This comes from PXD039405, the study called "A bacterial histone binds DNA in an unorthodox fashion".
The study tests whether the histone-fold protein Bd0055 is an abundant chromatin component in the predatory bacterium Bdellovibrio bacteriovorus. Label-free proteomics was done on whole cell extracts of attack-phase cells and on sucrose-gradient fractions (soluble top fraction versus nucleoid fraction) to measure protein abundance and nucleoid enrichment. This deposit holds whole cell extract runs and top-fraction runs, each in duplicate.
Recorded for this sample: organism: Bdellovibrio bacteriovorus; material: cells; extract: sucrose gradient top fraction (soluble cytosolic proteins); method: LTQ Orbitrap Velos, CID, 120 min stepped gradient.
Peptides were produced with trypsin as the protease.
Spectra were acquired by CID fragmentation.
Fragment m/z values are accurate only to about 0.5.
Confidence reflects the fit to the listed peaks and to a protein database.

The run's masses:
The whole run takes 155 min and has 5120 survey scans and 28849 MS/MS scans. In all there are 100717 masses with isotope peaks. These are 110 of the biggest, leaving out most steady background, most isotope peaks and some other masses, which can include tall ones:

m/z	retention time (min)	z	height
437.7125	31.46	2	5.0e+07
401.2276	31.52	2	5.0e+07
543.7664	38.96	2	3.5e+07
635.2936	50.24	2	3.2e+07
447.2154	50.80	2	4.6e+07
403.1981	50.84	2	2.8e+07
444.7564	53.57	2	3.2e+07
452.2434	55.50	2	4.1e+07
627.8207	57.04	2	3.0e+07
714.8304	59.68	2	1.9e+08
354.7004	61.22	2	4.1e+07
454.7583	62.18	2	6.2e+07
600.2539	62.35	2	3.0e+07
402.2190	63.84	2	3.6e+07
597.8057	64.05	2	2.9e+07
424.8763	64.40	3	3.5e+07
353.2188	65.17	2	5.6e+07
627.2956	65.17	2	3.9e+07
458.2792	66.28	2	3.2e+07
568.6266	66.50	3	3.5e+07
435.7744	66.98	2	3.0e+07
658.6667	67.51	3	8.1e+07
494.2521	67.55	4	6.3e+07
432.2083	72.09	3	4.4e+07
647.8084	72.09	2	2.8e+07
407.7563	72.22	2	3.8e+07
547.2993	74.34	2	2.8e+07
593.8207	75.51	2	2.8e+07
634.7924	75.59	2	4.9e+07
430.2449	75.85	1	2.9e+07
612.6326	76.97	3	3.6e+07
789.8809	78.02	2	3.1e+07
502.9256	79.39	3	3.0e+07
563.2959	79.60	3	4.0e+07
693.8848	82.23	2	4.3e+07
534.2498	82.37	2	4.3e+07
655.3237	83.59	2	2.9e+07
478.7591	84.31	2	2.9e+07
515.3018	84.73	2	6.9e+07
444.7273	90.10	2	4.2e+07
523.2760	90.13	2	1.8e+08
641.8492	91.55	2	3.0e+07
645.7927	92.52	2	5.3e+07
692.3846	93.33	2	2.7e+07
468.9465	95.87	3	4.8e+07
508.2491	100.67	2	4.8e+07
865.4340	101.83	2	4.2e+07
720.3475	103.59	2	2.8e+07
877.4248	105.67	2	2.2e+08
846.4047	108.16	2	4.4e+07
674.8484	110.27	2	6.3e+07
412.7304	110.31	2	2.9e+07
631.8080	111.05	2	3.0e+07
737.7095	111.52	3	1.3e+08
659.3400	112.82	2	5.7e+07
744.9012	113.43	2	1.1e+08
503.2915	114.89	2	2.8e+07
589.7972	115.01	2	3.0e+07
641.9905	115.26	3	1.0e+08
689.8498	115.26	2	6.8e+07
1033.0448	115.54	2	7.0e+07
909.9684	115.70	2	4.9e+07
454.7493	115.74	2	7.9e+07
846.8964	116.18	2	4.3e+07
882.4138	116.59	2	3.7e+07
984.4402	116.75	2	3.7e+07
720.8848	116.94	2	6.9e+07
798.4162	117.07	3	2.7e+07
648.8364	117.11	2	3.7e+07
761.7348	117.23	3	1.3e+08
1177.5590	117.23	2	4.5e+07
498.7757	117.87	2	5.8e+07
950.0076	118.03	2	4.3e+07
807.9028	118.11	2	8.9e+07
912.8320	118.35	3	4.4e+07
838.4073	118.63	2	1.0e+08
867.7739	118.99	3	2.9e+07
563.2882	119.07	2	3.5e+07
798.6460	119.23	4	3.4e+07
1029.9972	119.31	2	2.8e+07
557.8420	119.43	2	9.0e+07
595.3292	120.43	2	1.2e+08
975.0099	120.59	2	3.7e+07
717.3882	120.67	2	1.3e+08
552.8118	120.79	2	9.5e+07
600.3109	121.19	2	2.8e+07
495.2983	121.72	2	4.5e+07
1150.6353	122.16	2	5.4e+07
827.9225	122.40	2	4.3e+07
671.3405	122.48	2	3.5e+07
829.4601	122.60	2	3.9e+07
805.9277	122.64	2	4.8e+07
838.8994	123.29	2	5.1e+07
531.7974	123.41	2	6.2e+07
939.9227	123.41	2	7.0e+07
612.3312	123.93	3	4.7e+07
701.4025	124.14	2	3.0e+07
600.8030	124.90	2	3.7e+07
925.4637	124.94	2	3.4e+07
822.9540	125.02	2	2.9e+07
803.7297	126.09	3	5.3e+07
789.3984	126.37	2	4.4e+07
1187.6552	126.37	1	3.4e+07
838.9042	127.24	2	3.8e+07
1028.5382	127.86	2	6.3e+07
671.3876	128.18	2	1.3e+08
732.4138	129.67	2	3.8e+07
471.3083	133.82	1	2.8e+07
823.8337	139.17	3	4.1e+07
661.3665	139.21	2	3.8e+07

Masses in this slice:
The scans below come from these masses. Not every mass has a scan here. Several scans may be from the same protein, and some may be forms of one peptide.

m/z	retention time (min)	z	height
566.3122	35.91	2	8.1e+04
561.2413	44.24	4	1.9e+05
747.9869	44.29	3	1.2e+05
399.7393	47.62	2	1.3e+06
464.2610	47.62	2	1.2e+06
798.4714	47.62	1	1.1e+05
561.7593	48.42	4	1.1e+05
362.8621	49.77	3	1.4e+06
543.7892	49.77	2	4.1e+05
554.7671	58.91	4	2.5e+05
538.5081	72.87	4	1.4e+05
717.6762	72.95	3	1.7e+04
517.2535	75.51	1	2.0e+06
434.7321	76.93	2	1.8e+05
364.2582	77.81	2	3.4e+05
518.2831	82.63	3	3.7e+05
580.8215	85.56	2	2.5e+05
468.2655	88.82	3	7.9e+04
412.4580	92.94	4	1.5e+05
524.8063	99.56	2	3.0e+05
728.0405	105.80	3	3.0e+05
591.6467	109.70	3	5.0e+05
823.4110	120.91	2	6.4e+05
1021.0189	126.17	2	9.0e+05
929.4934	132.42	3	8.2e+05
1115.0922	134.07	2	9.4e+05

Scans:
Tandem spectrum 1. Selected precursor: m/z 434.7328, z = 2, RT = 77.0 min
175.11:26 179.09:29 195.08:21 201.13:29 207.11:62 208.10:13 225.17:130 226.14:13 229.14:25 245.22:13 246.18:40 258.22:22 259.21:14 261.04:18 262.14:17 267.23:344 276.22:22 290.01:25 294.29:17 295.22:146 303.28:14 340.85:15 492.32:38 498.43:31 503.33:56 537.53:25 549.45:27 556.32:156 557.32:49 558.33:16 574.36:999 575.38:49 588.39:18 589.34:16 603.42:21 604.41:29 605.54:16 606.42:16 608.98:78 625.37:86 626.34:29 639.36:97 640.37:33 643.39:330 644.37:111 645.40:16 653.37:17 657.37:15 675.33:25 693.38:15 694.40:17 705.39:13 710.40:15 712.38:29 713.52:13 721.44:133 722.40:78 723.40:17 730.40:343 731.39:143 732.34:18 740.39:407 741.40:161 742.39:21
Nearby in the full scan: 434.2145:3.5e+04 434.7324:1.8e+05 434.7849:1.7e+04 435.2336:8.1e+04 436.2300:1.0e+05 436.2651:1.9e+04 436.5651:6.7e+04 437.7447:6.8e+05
Best hit: FFANLEK (almost certain, 98%)
Source protein: Acetyl-CoA hydrolase/transferase family protein (Bd1620, Q6MMK7)
Matched peaks: y5 574.36, a2 267.23, y5-H2O 556.32, b2 295.22, y6 721.44, b6 722.40, y4 503.33, y2 276.22, y2-H2O 258.22, b6+i 723.40

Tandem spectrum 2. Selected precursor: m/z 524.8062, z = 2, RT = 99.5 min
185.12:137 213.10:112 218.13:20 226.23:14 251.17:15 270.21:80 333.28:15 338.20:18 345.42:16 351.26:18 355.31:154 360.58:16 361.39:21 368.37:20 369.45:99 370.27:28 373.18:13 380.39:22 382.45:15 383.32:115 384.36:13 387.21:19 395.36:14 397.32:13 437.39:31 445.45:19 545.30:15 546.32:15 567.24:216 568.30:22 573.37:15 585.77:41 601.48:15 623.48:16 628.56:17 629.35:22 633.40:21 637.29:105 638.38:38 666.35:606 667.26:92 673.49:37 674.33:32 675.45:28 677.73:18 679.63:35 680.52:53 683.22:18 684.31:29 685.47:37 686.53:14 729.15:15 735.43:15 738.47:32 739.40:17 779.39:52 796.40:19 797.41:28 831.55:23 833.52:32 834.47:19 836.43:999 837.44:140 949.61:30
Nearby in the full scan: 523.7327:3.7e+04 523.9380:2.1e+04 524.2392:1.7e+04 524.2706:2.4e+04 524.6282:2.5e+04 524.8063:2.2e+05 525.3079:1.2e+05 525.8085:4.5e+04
Best hit: VIGIVFSDAK (almost certain, 99%)
Source protein: Acetyl-CoA hydrolase/transferase family protein (Bd1620, Q6MMK7)
Matched peaks: y8 836.43, y6 666.35, y5 567.24, a4 355.31, y8+i 837.44, a2 185.12, b4 383.32, b2 213.10, y6+i 667.26, b3 270.21, y7 779.39, y9 949.61, b8 831.55, b6 629.35, y5+i 568.30, y2 218.13, b4+i 384.36

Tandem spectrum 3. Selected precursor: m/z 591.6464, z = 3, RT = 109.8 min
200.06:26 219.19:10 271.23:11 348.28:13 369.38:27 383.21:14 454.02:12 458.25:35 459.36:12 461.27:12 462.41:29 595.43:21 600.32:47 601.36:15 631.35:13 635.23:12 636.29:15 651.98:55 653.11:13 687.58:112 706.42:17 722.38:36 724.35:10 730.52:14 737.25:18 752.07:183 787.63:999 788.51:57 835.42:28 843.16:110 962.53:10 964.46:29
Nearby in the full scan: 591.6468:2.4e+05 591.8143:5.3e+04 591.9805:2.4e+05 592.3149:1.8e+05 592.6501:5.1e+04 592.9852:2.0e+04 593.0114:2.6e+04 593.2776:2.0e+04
Best hit: AQAEAILDC[Carbamidomethyl]AVENIKK (highly likely, 90%)
Source protein: Putative DNA-binding protein HU-beta (Bd3382, Q6MI01)
Matched peaks: y14(2+) 787.63, y13(2+) 752.07, y12(2+) 687.58, y11(2+) 651.98, b2 200.06, y10(2+) 595.43

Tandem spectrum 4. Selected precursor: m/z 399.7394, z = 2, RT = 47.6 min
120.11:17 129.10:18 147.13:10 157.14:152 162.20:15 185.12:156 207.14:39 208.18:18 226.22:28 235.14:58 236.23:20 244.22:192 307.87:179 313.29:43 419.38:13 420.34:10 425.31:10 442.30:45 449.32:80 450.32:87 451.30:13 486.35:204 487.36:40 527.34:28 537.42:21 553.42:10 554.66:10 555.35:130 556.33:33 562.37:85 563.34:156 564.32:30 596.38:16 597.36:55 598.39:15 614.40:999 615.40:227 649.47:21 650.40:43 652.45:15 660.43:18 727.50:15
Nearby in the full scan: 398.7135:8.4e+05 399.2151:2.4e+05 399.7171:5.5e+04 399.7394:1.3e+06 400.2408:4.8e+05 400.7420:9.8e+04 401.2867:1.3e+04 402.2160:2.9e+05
Best hit: ALQEIPK (almost certain, 99%)
Source protein: succinate dehydrogenase (sdhA, Q6MRQ0)
Matched peaks: y5 614.40, y5+i 615.40, y4 486.35, y2 244.22, y5(2+) 307.87, b2 185.12, a2 157.14, b5 555.35, y5-NH3 597.36, b4 442.30, b3 313.29, y4+i 487.36, b5+i 556.33, y2-H2O 226.22, a5 527.34, b5-H2O 537.42, b6 652.45, y5-NH3+i 598.39, y1 147.13

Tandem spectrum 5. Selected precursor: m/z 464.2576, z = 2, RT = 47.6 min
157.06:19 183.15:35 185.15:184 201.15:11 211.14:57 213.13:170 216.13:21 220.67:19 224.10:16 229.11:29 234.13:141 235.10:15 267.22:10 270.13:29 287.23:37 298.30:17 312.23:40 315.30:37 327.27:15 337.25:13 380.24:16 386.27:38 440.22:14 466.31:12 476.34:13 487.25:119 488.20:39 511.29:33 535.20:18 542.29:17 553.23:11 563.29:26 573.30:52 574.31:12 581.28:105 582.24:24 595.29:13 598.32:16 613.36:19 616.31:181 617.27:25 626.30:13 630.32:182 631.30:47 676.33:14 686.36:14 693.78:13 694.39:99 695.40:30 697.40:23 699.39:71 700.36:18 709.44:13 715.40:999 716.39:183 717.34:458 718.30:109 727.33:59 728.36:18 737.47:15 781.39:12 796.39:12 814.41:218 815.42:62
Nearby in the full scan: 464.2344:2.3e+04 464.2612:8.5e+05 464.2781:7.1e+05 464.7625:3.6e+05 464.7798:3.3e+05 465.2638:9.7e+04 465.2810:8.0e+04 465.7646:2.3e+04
Best hit: IPSGPIESK (highly likely, 90%)
Source protein: succinate dehydrogenase (sdhA, Q6MRQ0)
Matched peaks: y7 717.34, y8 814.41, y6 630.32, y2 234.13, y7+i 718.30, b7 694.39, y7-H2O 699.39, y8+i 815.42, b2 211.14, y5 573.30, y6+i 631.30, y5(2+) 287.23, a2 183.15, b7+i 695.40, a3 270.13, y2-H2O 216.13, y5+i 574.31

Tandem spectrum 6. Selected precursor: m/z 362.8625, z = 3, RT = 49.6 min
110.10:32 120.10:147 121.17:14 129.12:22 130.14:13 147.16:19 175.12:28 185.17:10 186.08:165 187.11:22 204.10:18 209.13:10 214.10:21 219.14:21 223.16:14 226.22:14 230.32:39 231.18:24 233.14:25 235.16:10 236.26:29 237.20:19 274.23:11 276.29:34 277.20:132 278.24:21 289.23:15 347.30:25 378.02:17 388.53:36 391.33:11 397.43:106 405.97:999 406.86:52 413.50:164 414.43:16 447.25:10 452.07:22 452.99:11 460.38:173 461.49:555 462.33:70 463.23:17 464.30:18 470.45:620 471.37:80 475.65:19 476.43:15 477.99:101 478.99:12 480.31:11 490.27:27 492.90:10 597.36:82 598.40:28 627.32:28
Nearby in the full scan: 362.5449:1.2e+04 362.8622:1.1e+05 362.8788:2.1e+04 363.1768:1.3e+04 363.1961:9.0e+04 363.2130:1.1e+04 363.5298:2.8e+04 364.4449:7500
Best hit: FENVHLATR (almost certain, 99%)
Source protein: succinate dehydrogenase (sdhA, Q6MRQ0)
Matched peaks: y7(2+) 405.97, y8(2+) 470.45, y8-H2O(2+) 461.49, y4 460.38, imm. F 120.10, b2 277.20, b7-H2O(2+) or y7-NH3(2+) 397.43, y5 597.36, y2 276.29, imm. H 110.10, y1 175.12, b5 627.32, y5+i 598.40, b4 490.27, y3 347.30

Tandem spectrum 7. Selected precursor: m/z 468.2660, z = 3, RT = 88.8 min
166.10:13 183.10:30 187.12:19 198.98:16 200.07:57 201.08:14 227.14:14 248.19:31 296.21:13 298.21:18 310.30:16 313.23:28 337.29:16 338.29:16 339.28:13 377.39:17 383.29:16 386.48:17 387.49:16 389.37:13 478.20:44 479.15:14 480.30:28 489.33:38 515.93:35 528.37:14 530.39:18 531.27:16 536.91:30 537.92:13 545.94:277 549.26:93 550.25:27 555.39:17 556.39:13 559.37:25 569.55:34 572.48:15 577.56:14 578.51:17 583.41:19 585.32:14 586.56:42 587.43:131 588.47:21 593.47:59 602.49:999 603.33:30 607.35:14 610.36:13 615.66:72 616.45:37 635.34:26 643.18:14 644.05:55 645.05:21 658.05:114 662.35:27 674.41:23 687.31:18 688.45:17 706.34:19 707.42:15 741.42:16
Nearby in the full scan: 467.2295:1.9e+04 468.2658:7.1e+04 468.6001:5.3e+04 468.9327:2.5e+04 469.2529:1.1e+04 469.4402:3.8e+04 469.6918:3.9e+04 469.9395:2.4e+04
Best hit: AQLIEK[Carboxymethyl]IATETK (more likely than not, 75%)
Source protein: Putative DNA-binding protein HU-beta (Bd3382, Q6MI01), if the peptide is right
Matched peaks: y10(2+) 602.49, y9(2+) 545.94, y11-NH3(2+) 658.05, y5 549.26, b2 200.07, y4 478.20, y8(2+) 489.33, y2 248.19, b2-NH3 183.10, b3 313.23, y6 662.35, y5+i 550.25, y4+i 479.15

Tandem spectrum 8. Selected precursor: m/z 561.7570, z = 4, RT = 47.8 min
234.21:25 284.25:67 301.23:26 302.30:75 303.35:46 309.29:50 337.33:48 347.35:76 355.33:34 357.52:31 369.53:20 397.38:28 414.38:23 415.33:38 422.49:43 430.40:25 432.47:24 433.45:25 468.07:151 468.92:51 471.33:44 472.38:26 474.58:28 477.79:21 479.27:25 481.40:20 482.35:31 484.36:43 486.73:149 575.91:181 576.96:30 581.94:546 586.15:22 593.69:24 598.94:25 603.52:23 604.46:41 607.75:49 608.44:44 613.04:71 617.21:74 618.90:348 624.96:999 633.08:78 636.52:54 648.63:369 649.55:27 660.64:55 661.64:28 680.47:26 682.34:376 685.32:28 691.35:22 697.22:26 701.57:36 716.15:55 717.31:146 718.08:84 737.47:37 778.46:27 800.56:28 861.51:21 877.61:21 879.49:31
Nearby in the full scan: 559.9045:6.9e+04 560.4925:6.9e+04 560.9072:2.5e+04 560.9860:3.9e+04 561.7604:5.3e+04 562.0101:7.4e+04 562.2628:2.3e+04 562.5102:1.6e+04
Best hit: none found

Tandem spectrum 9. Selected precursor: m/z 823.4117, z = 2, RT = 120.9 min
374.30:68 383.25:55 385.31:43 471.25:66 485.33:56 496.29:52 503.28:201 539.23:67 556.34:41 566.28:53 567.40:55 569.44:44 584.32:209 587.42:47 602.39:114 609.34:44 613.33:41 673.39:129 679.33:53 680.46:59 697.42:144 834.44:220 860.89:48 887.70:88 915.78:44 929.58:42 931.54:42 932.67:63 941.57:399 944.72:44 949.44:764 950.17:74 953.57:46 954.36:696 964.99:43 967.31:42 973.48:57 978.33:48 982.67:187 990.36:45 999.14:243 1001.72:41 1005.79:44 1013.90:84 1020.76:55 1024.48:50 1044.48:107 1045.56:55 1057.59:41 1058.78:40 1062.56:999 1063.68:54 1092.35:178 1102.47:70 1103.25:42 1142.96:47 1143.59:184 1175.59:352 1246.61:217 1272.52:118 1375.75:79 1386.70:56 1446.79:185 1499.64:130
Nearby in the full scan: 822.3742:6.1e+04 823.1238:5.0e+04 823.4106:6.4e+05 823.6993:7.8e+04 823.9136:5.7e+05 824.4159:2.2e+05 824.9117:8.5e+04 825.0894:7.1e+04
Best hit: not identified

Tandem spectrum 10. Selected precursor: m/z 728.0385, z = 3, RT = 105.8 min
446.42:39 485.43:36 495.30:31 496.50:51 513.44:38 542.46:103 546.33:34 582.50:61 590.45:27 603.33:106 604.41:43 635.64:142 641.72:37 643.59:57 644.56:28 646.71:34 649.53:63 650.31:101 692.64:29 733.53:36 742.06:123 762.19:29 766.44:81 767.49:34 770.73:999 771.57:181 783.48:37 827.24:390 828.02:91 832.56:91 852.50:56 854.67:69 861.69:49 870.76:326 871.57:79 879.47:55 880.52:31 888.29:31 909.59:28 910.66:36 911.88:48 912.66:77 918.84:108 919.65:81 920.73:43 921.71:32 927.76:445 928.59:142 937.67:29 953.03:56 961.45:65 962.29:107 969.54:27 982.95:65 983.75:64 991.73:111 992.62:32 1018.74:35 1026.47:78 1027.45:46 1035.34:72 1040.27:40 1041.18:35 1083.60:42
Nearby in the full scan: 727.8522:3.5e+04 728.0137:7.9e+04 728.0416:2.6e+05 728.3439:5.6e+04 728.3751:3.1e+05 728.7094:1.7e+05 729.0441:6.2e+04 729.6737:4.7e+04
Best hit: LSQNSLGVNWGGHGISEAISR (almost certain, 99%)
Source protein: SigmaB regulation protein RsbU (B9G79_15580, A0A1Z3NBN1)
Matched peaks: y15(2+) 770.73, y18(2+) 927.76, y16(2+) 827.24, y17(2+) 870.76, y12(2+) 635.64, y14(2+) 742.06, y19(2+) 991.73, y11(2+) 542.46, y8 832.56, y11 1083.60, y4 446.42, y9 969.54

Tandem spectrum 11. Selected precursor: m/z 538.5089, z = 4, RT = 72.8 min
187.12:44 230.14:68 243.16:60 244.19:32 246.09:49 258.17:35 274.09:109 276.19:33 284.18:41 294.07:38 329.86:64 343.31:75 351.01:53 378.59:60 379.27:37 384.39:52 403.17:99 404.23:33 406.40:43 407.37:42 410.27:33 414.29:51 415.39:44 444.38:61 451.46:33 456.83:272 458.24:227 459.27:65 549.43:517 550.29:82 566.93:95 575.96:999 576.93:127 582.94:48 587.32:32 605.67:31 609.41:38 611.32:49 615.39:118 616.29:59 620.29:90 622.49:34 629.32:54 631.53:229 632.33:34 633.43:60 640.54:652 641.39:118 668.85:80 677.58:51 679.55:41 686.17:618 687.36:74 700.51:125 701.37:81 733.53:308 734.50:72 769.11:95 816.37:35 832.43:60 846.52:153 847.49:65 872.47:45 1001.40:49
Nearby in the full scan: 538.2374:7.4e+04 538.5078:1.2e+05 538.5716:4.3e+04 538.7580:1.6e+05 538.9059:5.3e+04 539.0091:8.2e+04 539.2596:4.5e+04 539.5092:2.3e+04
Best hit: FC[Carbamidomethyl]HVAAWEYTGENKPSVR (almost certain, 99%)
Source protein: succinate dehydrogenase (sdhA, Q6MRQ0)
Matched peaks: y10(2+) 575.96, y11(2+) 640.54, b6 686.17, y12(2+) 733.53, y11-H2O(2+) 631.53, y4 458.24, y6 700.51, b5 or y16(3+) 615.39, y2 274.09, y13(2+) 769.11, y10-H2O(2+) 566.93, b6+i 687.36, y4+i 459.27, b10(2+) 633.43, b8 1001.40, b9(2+) 582.94, b7 872.47

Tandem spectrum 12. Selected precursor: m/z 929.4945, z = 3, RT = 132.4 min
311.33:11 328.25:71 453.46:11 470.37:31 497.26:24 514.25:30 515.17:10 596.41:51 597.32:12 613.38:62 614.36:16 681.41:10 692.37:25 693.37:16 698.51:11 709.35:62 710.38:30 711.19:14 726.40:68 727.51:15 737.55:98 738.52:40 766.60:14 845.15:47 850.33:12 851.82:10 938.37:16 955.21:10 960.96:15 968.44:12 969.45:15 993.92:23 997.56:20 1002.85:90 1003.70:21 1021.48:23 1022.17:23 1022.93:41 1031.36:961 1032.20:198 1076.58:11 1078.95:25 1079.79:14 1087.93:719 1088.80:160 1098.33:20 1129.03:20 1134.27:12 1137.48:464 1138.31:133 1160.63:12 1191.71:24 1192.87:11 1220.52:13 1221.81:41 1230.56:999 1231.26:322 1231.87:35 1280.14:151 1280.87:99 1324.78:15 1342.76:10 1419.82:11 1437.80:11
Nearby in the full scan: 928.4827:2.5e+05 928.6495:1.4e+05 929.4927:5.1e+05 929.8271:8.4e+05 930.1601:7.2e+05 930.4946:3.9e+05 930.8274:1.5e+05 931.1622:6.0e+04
Best hit: NNVWVLGEDAGLVVEGLNGLPGIHSAR (almost certain, 99%)
Source protein: dITP/XTP pyrophosphatase (Bd2701, Q6MJR8)
Matched peaks: y24(2+) 1230.56, y21(2+) 1031.36, y22(2+) 1087.93, y23(2+) 1137.48, y25(2+) 1280.14, y7 737.55, y20(2+) 1002.85, b3 328.25, b6 726.40, b5 613.38, b6-NH3 709.35, y17(2+) 845.15, y7+i 738.52, y4 470.37, b4 514.25, y12 1191.71, b4-NH3 497.26, y21-H2O(2+) 1022.17, y10 1021.48, b5+i 614.36, b6+i 727.51, y12+i 1192.87, b4+i 515.17

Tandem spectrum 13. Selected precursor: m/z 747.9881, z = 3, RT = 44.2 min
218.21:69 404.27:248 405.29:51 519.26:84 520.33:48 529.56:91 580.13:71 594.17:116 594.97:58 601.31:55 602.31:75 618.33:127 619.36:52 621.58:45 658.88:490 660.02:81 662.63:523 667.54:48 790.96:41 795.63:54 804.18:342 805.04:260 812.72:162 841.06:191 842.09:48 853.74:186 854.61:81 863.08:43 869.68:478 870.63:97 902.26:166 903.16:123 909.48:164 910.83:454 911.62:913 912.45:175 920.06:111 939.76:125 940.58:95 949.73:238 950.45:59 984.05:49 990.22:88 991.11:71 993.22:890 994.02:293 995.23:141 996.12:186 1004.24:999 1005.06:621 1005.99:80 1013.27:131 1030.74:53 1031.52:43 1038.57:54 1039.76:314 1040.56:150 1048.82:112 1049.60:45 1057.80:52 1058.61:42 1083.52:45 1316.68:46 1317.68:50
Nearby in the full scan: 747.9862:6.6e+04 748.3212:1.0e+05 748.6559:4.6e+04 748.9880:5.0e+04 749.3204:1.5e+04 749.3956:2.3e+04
Best hit: QESC[Carbamidomethyl]GGHYREEYQVDGEAK (almost certain, 99%)
Source protein: succinate dehydrogenase (sdhA, Q6MRQ0)
Matched peaks: y17(2+) 993.22, y11(2+) or y17(3+) 662.63, y15(2+) 869.68, b15-H2O(2+) 910.83, y4 404.27, y16(2+) 949.73, y14(2+) 841.06, b8-NH3 902.26, y8 909.48, y13(2+) or b13(2+) 812.72, b17(2+) 1013.27, y6 618.33, b8-NH3+i 903.16, b18(2+) or y18-H2O(2+) 1048.82, b15(2+) 920.06, y5 519.26, b6-NH3 602.31, y15(3+) 580.13, y2 218.21, y9 1038.57, y18(2+) 1057.80, y4+i 405.29, y17-H2O(2+) 984.05, b11(2+) 667.54

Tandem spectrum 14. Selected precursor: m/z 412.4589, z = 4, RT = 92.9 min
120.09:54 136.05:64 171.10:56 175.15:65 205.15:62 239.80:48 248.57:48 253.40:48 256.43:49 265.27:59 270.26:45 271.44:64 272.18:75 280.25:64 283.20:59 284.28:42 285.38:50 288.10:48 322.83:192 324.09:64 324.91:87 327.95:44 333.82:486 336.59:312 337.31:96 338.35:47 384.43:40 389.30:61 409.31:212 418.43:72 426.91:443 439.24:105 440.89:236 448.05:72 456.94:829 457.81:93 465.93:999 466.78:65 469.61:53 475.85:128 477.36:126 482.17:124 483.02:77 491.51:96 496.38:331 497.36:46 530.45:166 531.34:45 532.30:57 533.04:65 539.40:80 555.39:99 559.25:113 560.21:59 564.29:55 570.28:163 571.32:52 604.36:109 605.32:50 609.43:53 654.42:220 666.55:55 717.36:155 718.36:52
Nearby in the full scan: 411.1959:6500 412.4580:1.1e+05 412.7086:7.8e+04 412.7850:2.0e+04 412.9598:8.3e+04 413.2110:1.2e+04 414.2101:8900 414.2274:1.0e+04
Best hit: GFHDIFYTGLSPHR (almost certain, 99%)
Source protein: Acetyl-CoA hydrolase/transferase family protein (Bd1620, Q6MMK7)
Matched peaks: y8(2+) 465.93, y8-H2O(2+) or b4 456.94, y6(2+) 333.82, y4 496.38, b7(2+) 440.89, y3 409.31, y9-H2O(2+) 530.45, b5 570.28, b6 717.36, b4-H2O 439.24, b8(2+) 491.51, y9(2+) 539.40, y1 175.15, imm. Y 136.05, imm. F 120.09, y5 609.43, b6+i 718.36, b5+i 571.32, y4+i 497.36, y7(2+) 384.43

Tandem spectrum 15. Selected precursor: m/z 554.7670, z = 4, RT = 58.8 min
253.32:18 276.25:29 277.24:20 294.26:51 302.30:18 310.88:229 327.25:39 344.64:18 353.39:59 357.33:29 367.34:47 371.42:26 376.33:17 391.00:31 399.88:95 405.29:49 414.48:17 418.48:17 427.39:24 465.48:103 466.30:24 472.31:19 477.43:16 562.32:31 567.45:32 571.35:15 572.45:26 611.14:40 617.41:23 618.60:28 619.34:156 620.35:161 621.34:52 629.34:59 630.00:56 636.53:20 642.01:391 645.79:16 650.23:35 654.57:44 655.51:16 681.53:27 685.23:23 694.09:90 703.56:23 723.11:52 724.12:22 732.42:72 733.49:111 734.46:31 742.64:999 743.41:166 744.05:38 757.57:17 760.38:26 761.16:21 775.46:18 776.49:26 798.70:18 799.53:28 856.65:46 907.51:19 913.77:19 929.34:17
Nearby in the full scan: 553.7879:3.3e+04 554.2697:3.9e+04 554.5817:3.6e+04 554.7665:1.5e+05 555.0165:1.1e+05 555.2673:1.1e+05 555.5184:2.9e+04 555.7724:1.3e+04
Best hit: RHPNDIPENERDYYLER (almost certain, 99%)
Source protein: succinate dehydrogenase (sdhA, Q6MRQ0)
Matched peaks: y11(2+) 742.64, y15(3+) 642.01, b5(2+) 310.88, b5 620.35, b6 733.49, y10(2+) 694.09, y9(2+) 629.34, b5+i 621.34, b2 294.26, y13(2+) 856.65, y4-H2O 562.32, b6+i 734.46, b2-H2O 276.25, y8(2+) 572.45

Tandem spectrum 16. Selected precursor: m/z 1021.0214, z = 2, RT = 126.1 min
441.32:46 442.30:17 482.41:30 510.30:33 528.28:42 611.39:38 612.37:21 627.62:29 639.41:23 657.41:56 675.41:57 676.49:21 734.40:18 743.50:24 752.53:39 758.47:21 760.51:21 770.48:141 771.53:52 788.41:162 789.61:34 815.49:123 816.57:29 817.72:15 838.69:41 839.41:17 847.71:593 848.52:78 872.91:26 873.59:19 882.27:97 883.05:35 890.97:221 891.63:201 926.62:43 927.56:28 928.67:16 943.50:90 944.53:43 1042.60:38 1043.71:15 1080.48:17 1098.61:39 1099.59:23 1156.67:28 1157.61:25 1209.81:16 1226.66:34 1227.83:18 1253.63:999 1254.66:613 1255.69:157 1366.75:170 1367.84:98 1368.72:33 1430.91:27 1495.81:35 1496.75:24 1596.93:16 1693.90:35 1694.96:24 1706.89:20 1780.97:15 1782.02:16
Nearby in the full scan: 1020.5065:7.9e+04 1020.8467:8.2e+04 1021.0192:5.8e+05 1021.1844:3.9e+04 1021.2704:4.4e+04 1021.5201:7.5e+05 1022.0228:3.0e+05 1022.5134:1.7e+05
Best hit: FLSPTELPNVQGFEFSTK (almost certain, 99%)
Source protein: SigmaB regulation protein RsbU (B9G79_15580, A0A1Z3NBN1)
Matched peaks: y11 1253.63, y11+i 1254.66, y15(2+) 847.71, y16(2+) 890.97, y12 1366.75, b7 788.41, b7-H2O 770.48, y7 815.49, y12+i 1367.84, y16-H2O(2+) 882.27, y8 943.50, b6 675.41, b6-H2O 657.41, b7-H2O+i 771.53, y8-NH3 926.62, y8+i 944.53, b5-H2O 528.28, b10 1098.61, y5 611.39, y9 1042.60, y15 1693.90, y13 1495.81, b7+i 789.61, b11 1226.66, y4 482.41, y7+i 816.57, y8-NH3+i 927.56, y10 1156.67, b13 1430.91, y10+i 1157.61, y13+i 1496.75, y15+i 1694.96, b10+i 1099.59, b6+i 676.49, y6 758.47, a7 760.51, b15 1706.89, b11+i 1227.83, y16+i 1782.02, y16 1780.97, y9+i 1043.71

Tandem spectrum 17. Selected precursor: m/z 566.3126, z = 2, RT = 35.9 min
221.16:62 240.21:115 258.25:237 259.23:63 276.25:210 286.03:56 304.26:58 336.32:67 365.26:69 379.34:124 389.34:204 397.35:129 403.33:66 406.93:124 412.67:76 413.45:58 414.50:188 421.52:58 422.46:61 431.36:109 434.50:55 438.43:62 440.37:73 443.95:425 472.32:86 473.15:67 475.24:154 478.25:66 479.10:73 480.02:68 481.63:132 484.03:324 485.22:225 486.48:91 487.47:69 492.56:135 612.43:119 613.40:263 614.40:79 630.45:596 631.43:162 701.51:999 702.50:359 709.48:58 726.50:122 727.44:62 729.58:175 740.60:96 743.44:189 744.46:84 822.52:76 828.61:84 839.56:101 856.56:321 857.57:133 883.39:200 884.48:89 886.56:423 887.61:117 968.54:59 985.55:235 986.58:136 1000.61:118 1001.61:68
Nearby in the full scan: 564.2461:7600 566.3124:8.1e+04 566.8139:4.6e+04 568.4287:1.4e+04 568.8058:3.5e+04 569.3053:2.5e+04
Best hit: MNK[Carbamidomethyl]AQLIEK (highly likely, 90%)
Source protein: Putative DNA-binding protein HU-beta (Bd3382, Q6MI01)
Matched peaks: y6 701.51, y5 630.45, y7(2+) 443.95, y7 886.56, y6+i 702.50, b7 856.56, y5-NH3 or b5-NH3 613.40, y2-H2O 258.25, b8 985.55, y2 276.25, y3 389.34, b6 743.44, y5+i 631.43, b8+i 986.58, b7+i 857.57, b6-NH3 726.50, y5-H2O or b5-H2O 612.43, y8 1000.61, y7+i 887.61, b3 431.36, b7-NH3 839.56, b6+i 744.46, y8+i 1001.61, a3 403.33, b6-NH3+i 727.44, b8-NH3 968.54

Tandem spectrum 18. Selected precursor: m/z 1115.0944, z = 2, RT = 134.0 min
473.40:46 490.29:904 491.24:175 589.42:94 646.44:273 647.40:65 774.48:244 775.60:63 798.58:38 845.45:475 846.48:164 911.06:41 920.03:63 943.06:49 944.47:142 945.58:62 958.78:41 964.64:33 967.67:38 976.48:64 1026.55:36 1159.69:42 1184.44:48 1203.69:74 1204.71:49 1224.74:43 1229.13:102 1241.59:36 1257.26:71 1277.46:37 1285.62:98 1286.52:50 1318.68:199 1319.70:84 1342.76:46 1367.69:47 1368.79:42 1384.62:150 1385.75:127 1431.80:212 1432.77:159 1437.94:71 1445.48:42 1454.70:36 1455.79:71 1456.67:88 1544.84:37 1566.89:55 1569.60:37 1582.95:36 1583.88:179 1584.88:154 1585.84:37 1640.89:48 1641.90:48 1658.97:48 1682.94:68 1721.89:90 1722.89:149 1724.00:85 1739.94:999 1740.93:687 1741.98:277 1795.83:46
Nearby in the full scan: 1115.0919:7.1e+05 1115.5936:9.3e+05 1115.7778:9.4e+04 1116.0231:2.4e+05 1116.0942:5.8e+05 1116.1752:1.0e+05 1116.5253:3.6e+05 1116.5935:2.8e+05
Best hit: LAEVSANIIDQMVAQGVPFAR (almost certain, 99%)
Source protein: succinate dehydrogenase (sdhA, Q6MRQ0)
Matched peaks: b17 1739.94, y4 490.29, b17+i 1740.93, y8 845.45, y6 646.44, y7 774.48, y13 1431.80, y12 1318.68, b15 1583.88, y4+i 491.24, y8+i 846.48, y13+i 1432.77, b15+i 1584.88, b13 1384.62, b17-NH3 1722.89, y9 944.47, b13+i 1385.75, b12 1285.62, y5 589.42, b17-H2O 1721.89, b17-NH3+i 1724.00, y12+i 1319.70, y11 1203.69, b14 1455.79, y6+i 647.40, y7+i 775.60, y9+i 945.58, b15-NH3 1566.89, b12+i 1286.52, y11+i 1204.71, y15 1658.97, b13-NH3 1367.69, b13-NH3+i 1368.79, y18(2+) 958.78, b8 798.58, y14 1544.84, b10 1026.55

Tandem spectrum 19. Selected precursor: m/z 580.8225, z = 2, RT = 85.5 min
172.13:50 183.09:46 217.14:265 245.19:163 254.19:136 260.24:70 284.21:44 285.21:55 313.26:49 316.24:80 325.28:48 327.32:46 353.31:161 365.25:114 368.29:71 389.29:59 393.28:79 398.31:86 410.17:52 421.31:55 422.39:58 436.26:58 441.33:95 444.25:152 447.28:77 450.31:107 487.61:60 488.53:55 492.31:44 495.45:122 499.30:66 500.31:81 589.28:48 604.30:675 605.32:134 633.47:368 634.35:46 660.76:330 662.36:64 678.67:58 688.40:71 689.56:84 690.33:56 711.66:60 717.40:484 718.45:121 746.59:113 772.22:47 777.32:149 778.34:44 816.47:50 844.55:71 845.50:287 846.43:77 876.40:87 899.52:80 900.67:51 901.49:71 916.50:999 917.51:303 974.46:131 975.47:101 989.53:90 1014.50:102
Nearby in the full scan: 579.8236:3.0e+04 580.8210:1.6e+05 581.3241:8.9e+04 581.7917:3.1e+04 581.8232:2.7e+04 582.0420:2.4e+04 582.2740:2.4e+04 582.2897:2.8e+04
Best hit: MIAQISQELK (almost certain, 99%)
Source protein: SigmaB regulation protein RsbU (B9G79_15580, A0A1Z3NBN1)
Matched peaks: y8 916.50, y5 604.30, y6 717.40, y8+i 917.51, y7 845.50, a2 217.14, b2 245.19, b4 444.25, y5+i 605.32, y6+i 718.45, b9 1014.50, y4-NH3 500.31, y8-NH3 899.52, b3 316.24, y7+i 846.43, b8 901.49, y2 260.24, y4-H2O 499.30, y3 389.29, y8-NH3+i 900.67

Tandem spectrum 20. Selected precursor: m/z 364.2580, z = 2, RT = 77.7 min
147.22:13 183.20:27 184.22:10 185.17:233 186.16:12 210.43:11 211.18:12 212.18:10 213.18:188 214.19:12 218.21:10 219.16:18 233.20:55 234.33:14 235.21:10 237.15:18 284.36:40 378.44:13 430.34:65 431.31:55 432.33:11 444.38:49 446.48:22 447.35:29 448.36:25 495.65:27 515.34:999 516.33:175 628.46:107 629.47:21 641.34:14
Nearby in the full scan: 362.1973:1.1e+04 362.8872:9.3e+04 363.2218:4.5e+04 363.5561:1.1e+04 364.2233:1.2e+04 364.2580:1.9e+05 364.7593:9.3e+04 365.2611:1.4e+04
Best hit: VLALLAK (almost certain, 99%)
Source protein: SigmaB regulation protein RsbU (B9G79_15580, A0A1Z3NBN1)
Matched peaks: y5 515.34, a2 185.17, b2 213.18, y5+i 516.33, y6 628.46, y4 444.38, b3 284.36, y6+i 629.47, y2 218.21

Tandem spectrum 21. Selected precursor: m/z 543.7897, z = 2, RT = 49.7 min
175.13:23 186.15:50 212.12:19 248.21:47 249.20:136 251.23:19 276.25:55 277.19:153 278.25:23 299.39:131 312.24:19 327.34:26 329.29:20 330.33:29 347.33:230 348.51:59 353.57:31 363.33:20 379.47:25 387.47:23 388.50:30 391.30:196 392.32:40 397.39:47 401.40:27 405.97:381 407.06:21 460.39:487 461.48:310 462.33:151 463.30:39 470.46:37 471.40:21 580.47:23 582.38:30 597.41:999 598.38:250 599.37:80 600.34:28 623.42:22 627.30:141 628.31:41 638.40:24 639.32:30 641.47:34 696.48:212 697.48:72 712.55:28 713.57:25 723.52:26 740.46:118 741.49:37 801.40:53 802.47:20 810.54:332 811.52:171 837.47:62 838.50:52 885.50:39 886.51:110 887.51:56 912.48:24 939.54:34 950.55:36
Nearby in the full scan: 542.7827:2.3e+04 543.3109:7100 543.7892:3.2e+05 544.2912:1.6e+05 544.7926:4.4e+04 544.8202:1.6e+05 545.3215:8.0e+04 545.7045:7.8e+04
Same neutral mass as scan 6, at another charge and at about the same time. The peaks in common include that scan's b5, y1, y2, y3, y4, y5, y7(2+) and y8(2+).
Best hit: FENVHLATR (almost certain, 99%)
Source protein: succinate dehydrogenase (sdhA, Q6MRQ0)
Matched peaks: y5 597.41, y4 460.39, y7(2+) 405.97, y7 810.54, y5+i 598.38, y3 347.33, y6 696.48, b3 391.30, b7 811.52, b2 277.19, b5 627.30, a2 249.20, y5(2+) 299.39, b6 740.46, y6+i 697.48, y2 276.25, b5+i 628.31, b3+i 392.32, b6+i 741.49, y8(2+) 470.46, y8 939.54, y3-NH3 330.33, b8 912.48, y5-NH3 580.47, y1 175.13, a3 363.33, y3-H2O 329.29

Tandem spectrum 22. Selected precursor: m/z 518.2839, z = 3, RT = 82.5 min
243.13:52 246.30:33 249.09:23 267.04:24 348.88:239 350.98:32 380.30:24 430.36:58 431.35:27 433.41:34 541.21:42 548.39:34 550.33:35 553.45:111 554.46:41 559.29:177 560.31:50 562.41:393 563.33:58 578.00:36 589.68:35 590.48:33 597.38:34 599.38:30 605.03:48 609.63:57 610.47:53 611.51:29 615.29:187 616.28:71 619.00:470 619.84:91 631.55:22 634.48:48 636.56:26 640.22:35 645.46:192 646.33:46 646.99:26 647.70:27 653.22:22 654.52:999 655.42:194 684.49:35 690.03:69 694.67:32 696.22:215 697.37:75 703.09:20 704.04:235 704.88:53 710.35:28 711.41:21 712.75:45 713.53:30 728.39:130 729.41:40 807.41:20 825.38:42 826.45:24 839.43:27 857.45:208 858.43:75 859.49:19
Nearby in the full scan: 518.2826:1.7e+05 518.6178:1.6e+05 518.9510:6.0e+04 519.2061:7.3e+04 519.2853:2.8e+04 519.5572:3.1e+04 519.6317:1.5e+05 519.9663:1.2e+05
Best hit: ERISELEHELAVK (almost certain, 99%)
Source protein: SigmaB regulation protein RsbU (B9G79_15580, A0A1Z3NBN1)
Matched peaks: b11(2+) 654.52, b10(2+) 619.00, b9(2+) 562.41, y6(2+) 348.88, b12(2+) 704.04, b7 857.45, b11-H2O(2+) 645.46, b5 615.29, y5 559.29, b6 728.39, b9-H2O(2+) 553.45, b7+i 858.43, b5+i 616.28, y4 430.36, y5+i 560.31, y7 825.38, b6+i 729.41, b7-H2O 839.43, y7+i 826.45

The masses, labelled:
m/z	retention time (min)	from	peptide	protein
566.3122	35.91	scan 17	MNK[Carbamidomethyl]AQLIEK	Putative DNA-binding protein HU-beta (Q6MI01)
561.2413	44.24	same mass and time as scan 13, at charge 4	QESC[Carbamidomethyl]GGHYREEYQVDGEAK	sdhA
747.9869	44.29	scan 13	QESC[Carbamidomethyl]GGHYREEYQVDGEAK	sdhA
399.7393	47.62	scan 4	ALQEIPK	sdhA
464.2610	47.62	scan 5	IPSGPIESK	sdhA
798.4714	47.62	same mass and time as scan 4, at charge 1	ALQEIPK	sdhA
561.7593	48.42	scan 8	unknown	-
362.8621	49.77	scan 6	FENVHLATR	sdhA
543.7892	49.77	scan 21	FENVHLATR	sdhA
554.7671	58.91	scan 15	RHPNDIPENERDYYLER	sdhA
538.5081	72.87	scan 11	FC[Carbamidomethyl]HVAAWEYTGENKPSVR	sdhA
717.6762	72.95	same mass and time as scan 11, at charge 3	FC[Carbamidomethyl]HVAAWEYTGENKPSVR	sdhA
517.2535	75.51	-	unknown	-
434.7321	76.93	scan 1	FFANLEK	Acetyl-CoA hydrolase/transferase family protein (Q6MMK7)
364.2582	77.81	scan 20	VLALLAK	SigmaB regulation protein RsbU (A0A1Z3NBN1)
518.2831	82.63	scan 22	ERISELEHELAVK	SigmaB regulation protein RsbU (A0A1Z3NBN1)
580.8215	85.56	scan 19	MIAQISQELK	SigmaB regulation protein RsbU (A0A1Z3NBN1)
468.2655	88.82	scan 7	AQLIEK[Carboxymethyl]IATETK (uncertain)	Putative DNA-binding protein HU-beta (Q6MI01), if the peptide is right
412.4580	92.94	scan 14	GFHDIFYTGLSPHR	Acetyl-CoA hydrolase/transferase family protein (Q6MMK7)
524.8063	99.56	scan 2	VIGIVFSDAK	Acetyl-CoA hydrolase/transferase family protein (Q6MMK7)
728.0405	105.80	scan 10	LSQNSLGVNWGGHGISEAISR	SigmaB regulation protein RsbU (A0A1Z3NBN1)
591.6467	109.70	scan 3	AQAEAILDC[Carbamidomethyl]AVENIKK	Putative DNA-binding protein HU-beta (Q6MI01)
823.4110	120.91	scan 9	unknown	-
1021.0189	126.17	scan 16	FLSPTELPNVQGFEFSTK	SigmaB regulation protein RsbU (A0A1Z3NBN1)
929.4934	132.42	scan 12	NNVWVLGEDAGLVVEGLNGLPGIHSAR	Bd2701
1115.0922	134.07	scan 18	LAEVSANIIDQMVAQGVPFAR	sdhA

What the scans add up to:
- Scans 1, 2 and 14: 3 peptides of Acetyl-CoA hydrolase/transferase family protein (Bd1620, Q6MMK7). These scans cover residues 174-187, 211-220 and 321-327 of its 495 residues.
- Scans 3 and 17: 2 peptides of Putative DNA-binding protein HU-beta (Bd3382, Q6MI01). These scans cover residues 1-9 and 19-34 of its 90 residues. Scan 7 may belong here too.
- Scans 4, 5, 6, 11, 13, 15, 18 and 21: 7 peptides of succinate dehydrogenase (sdhA, Q6MRQ0). These scans cover residues 9-17, 118-138, 305-321, 527-533, 579-597, 603-620 and 627-635 of its 638 residues.
- Scans 10, 16, 19, 20 and 22: 5 peptides of SigmaB regulation protein RsbU (B9G79_15580, A0A1Z3NBN1). These scans cover residues 10-22, 43-52, 60-77, 138-144 and 230-250 of its 297 residues.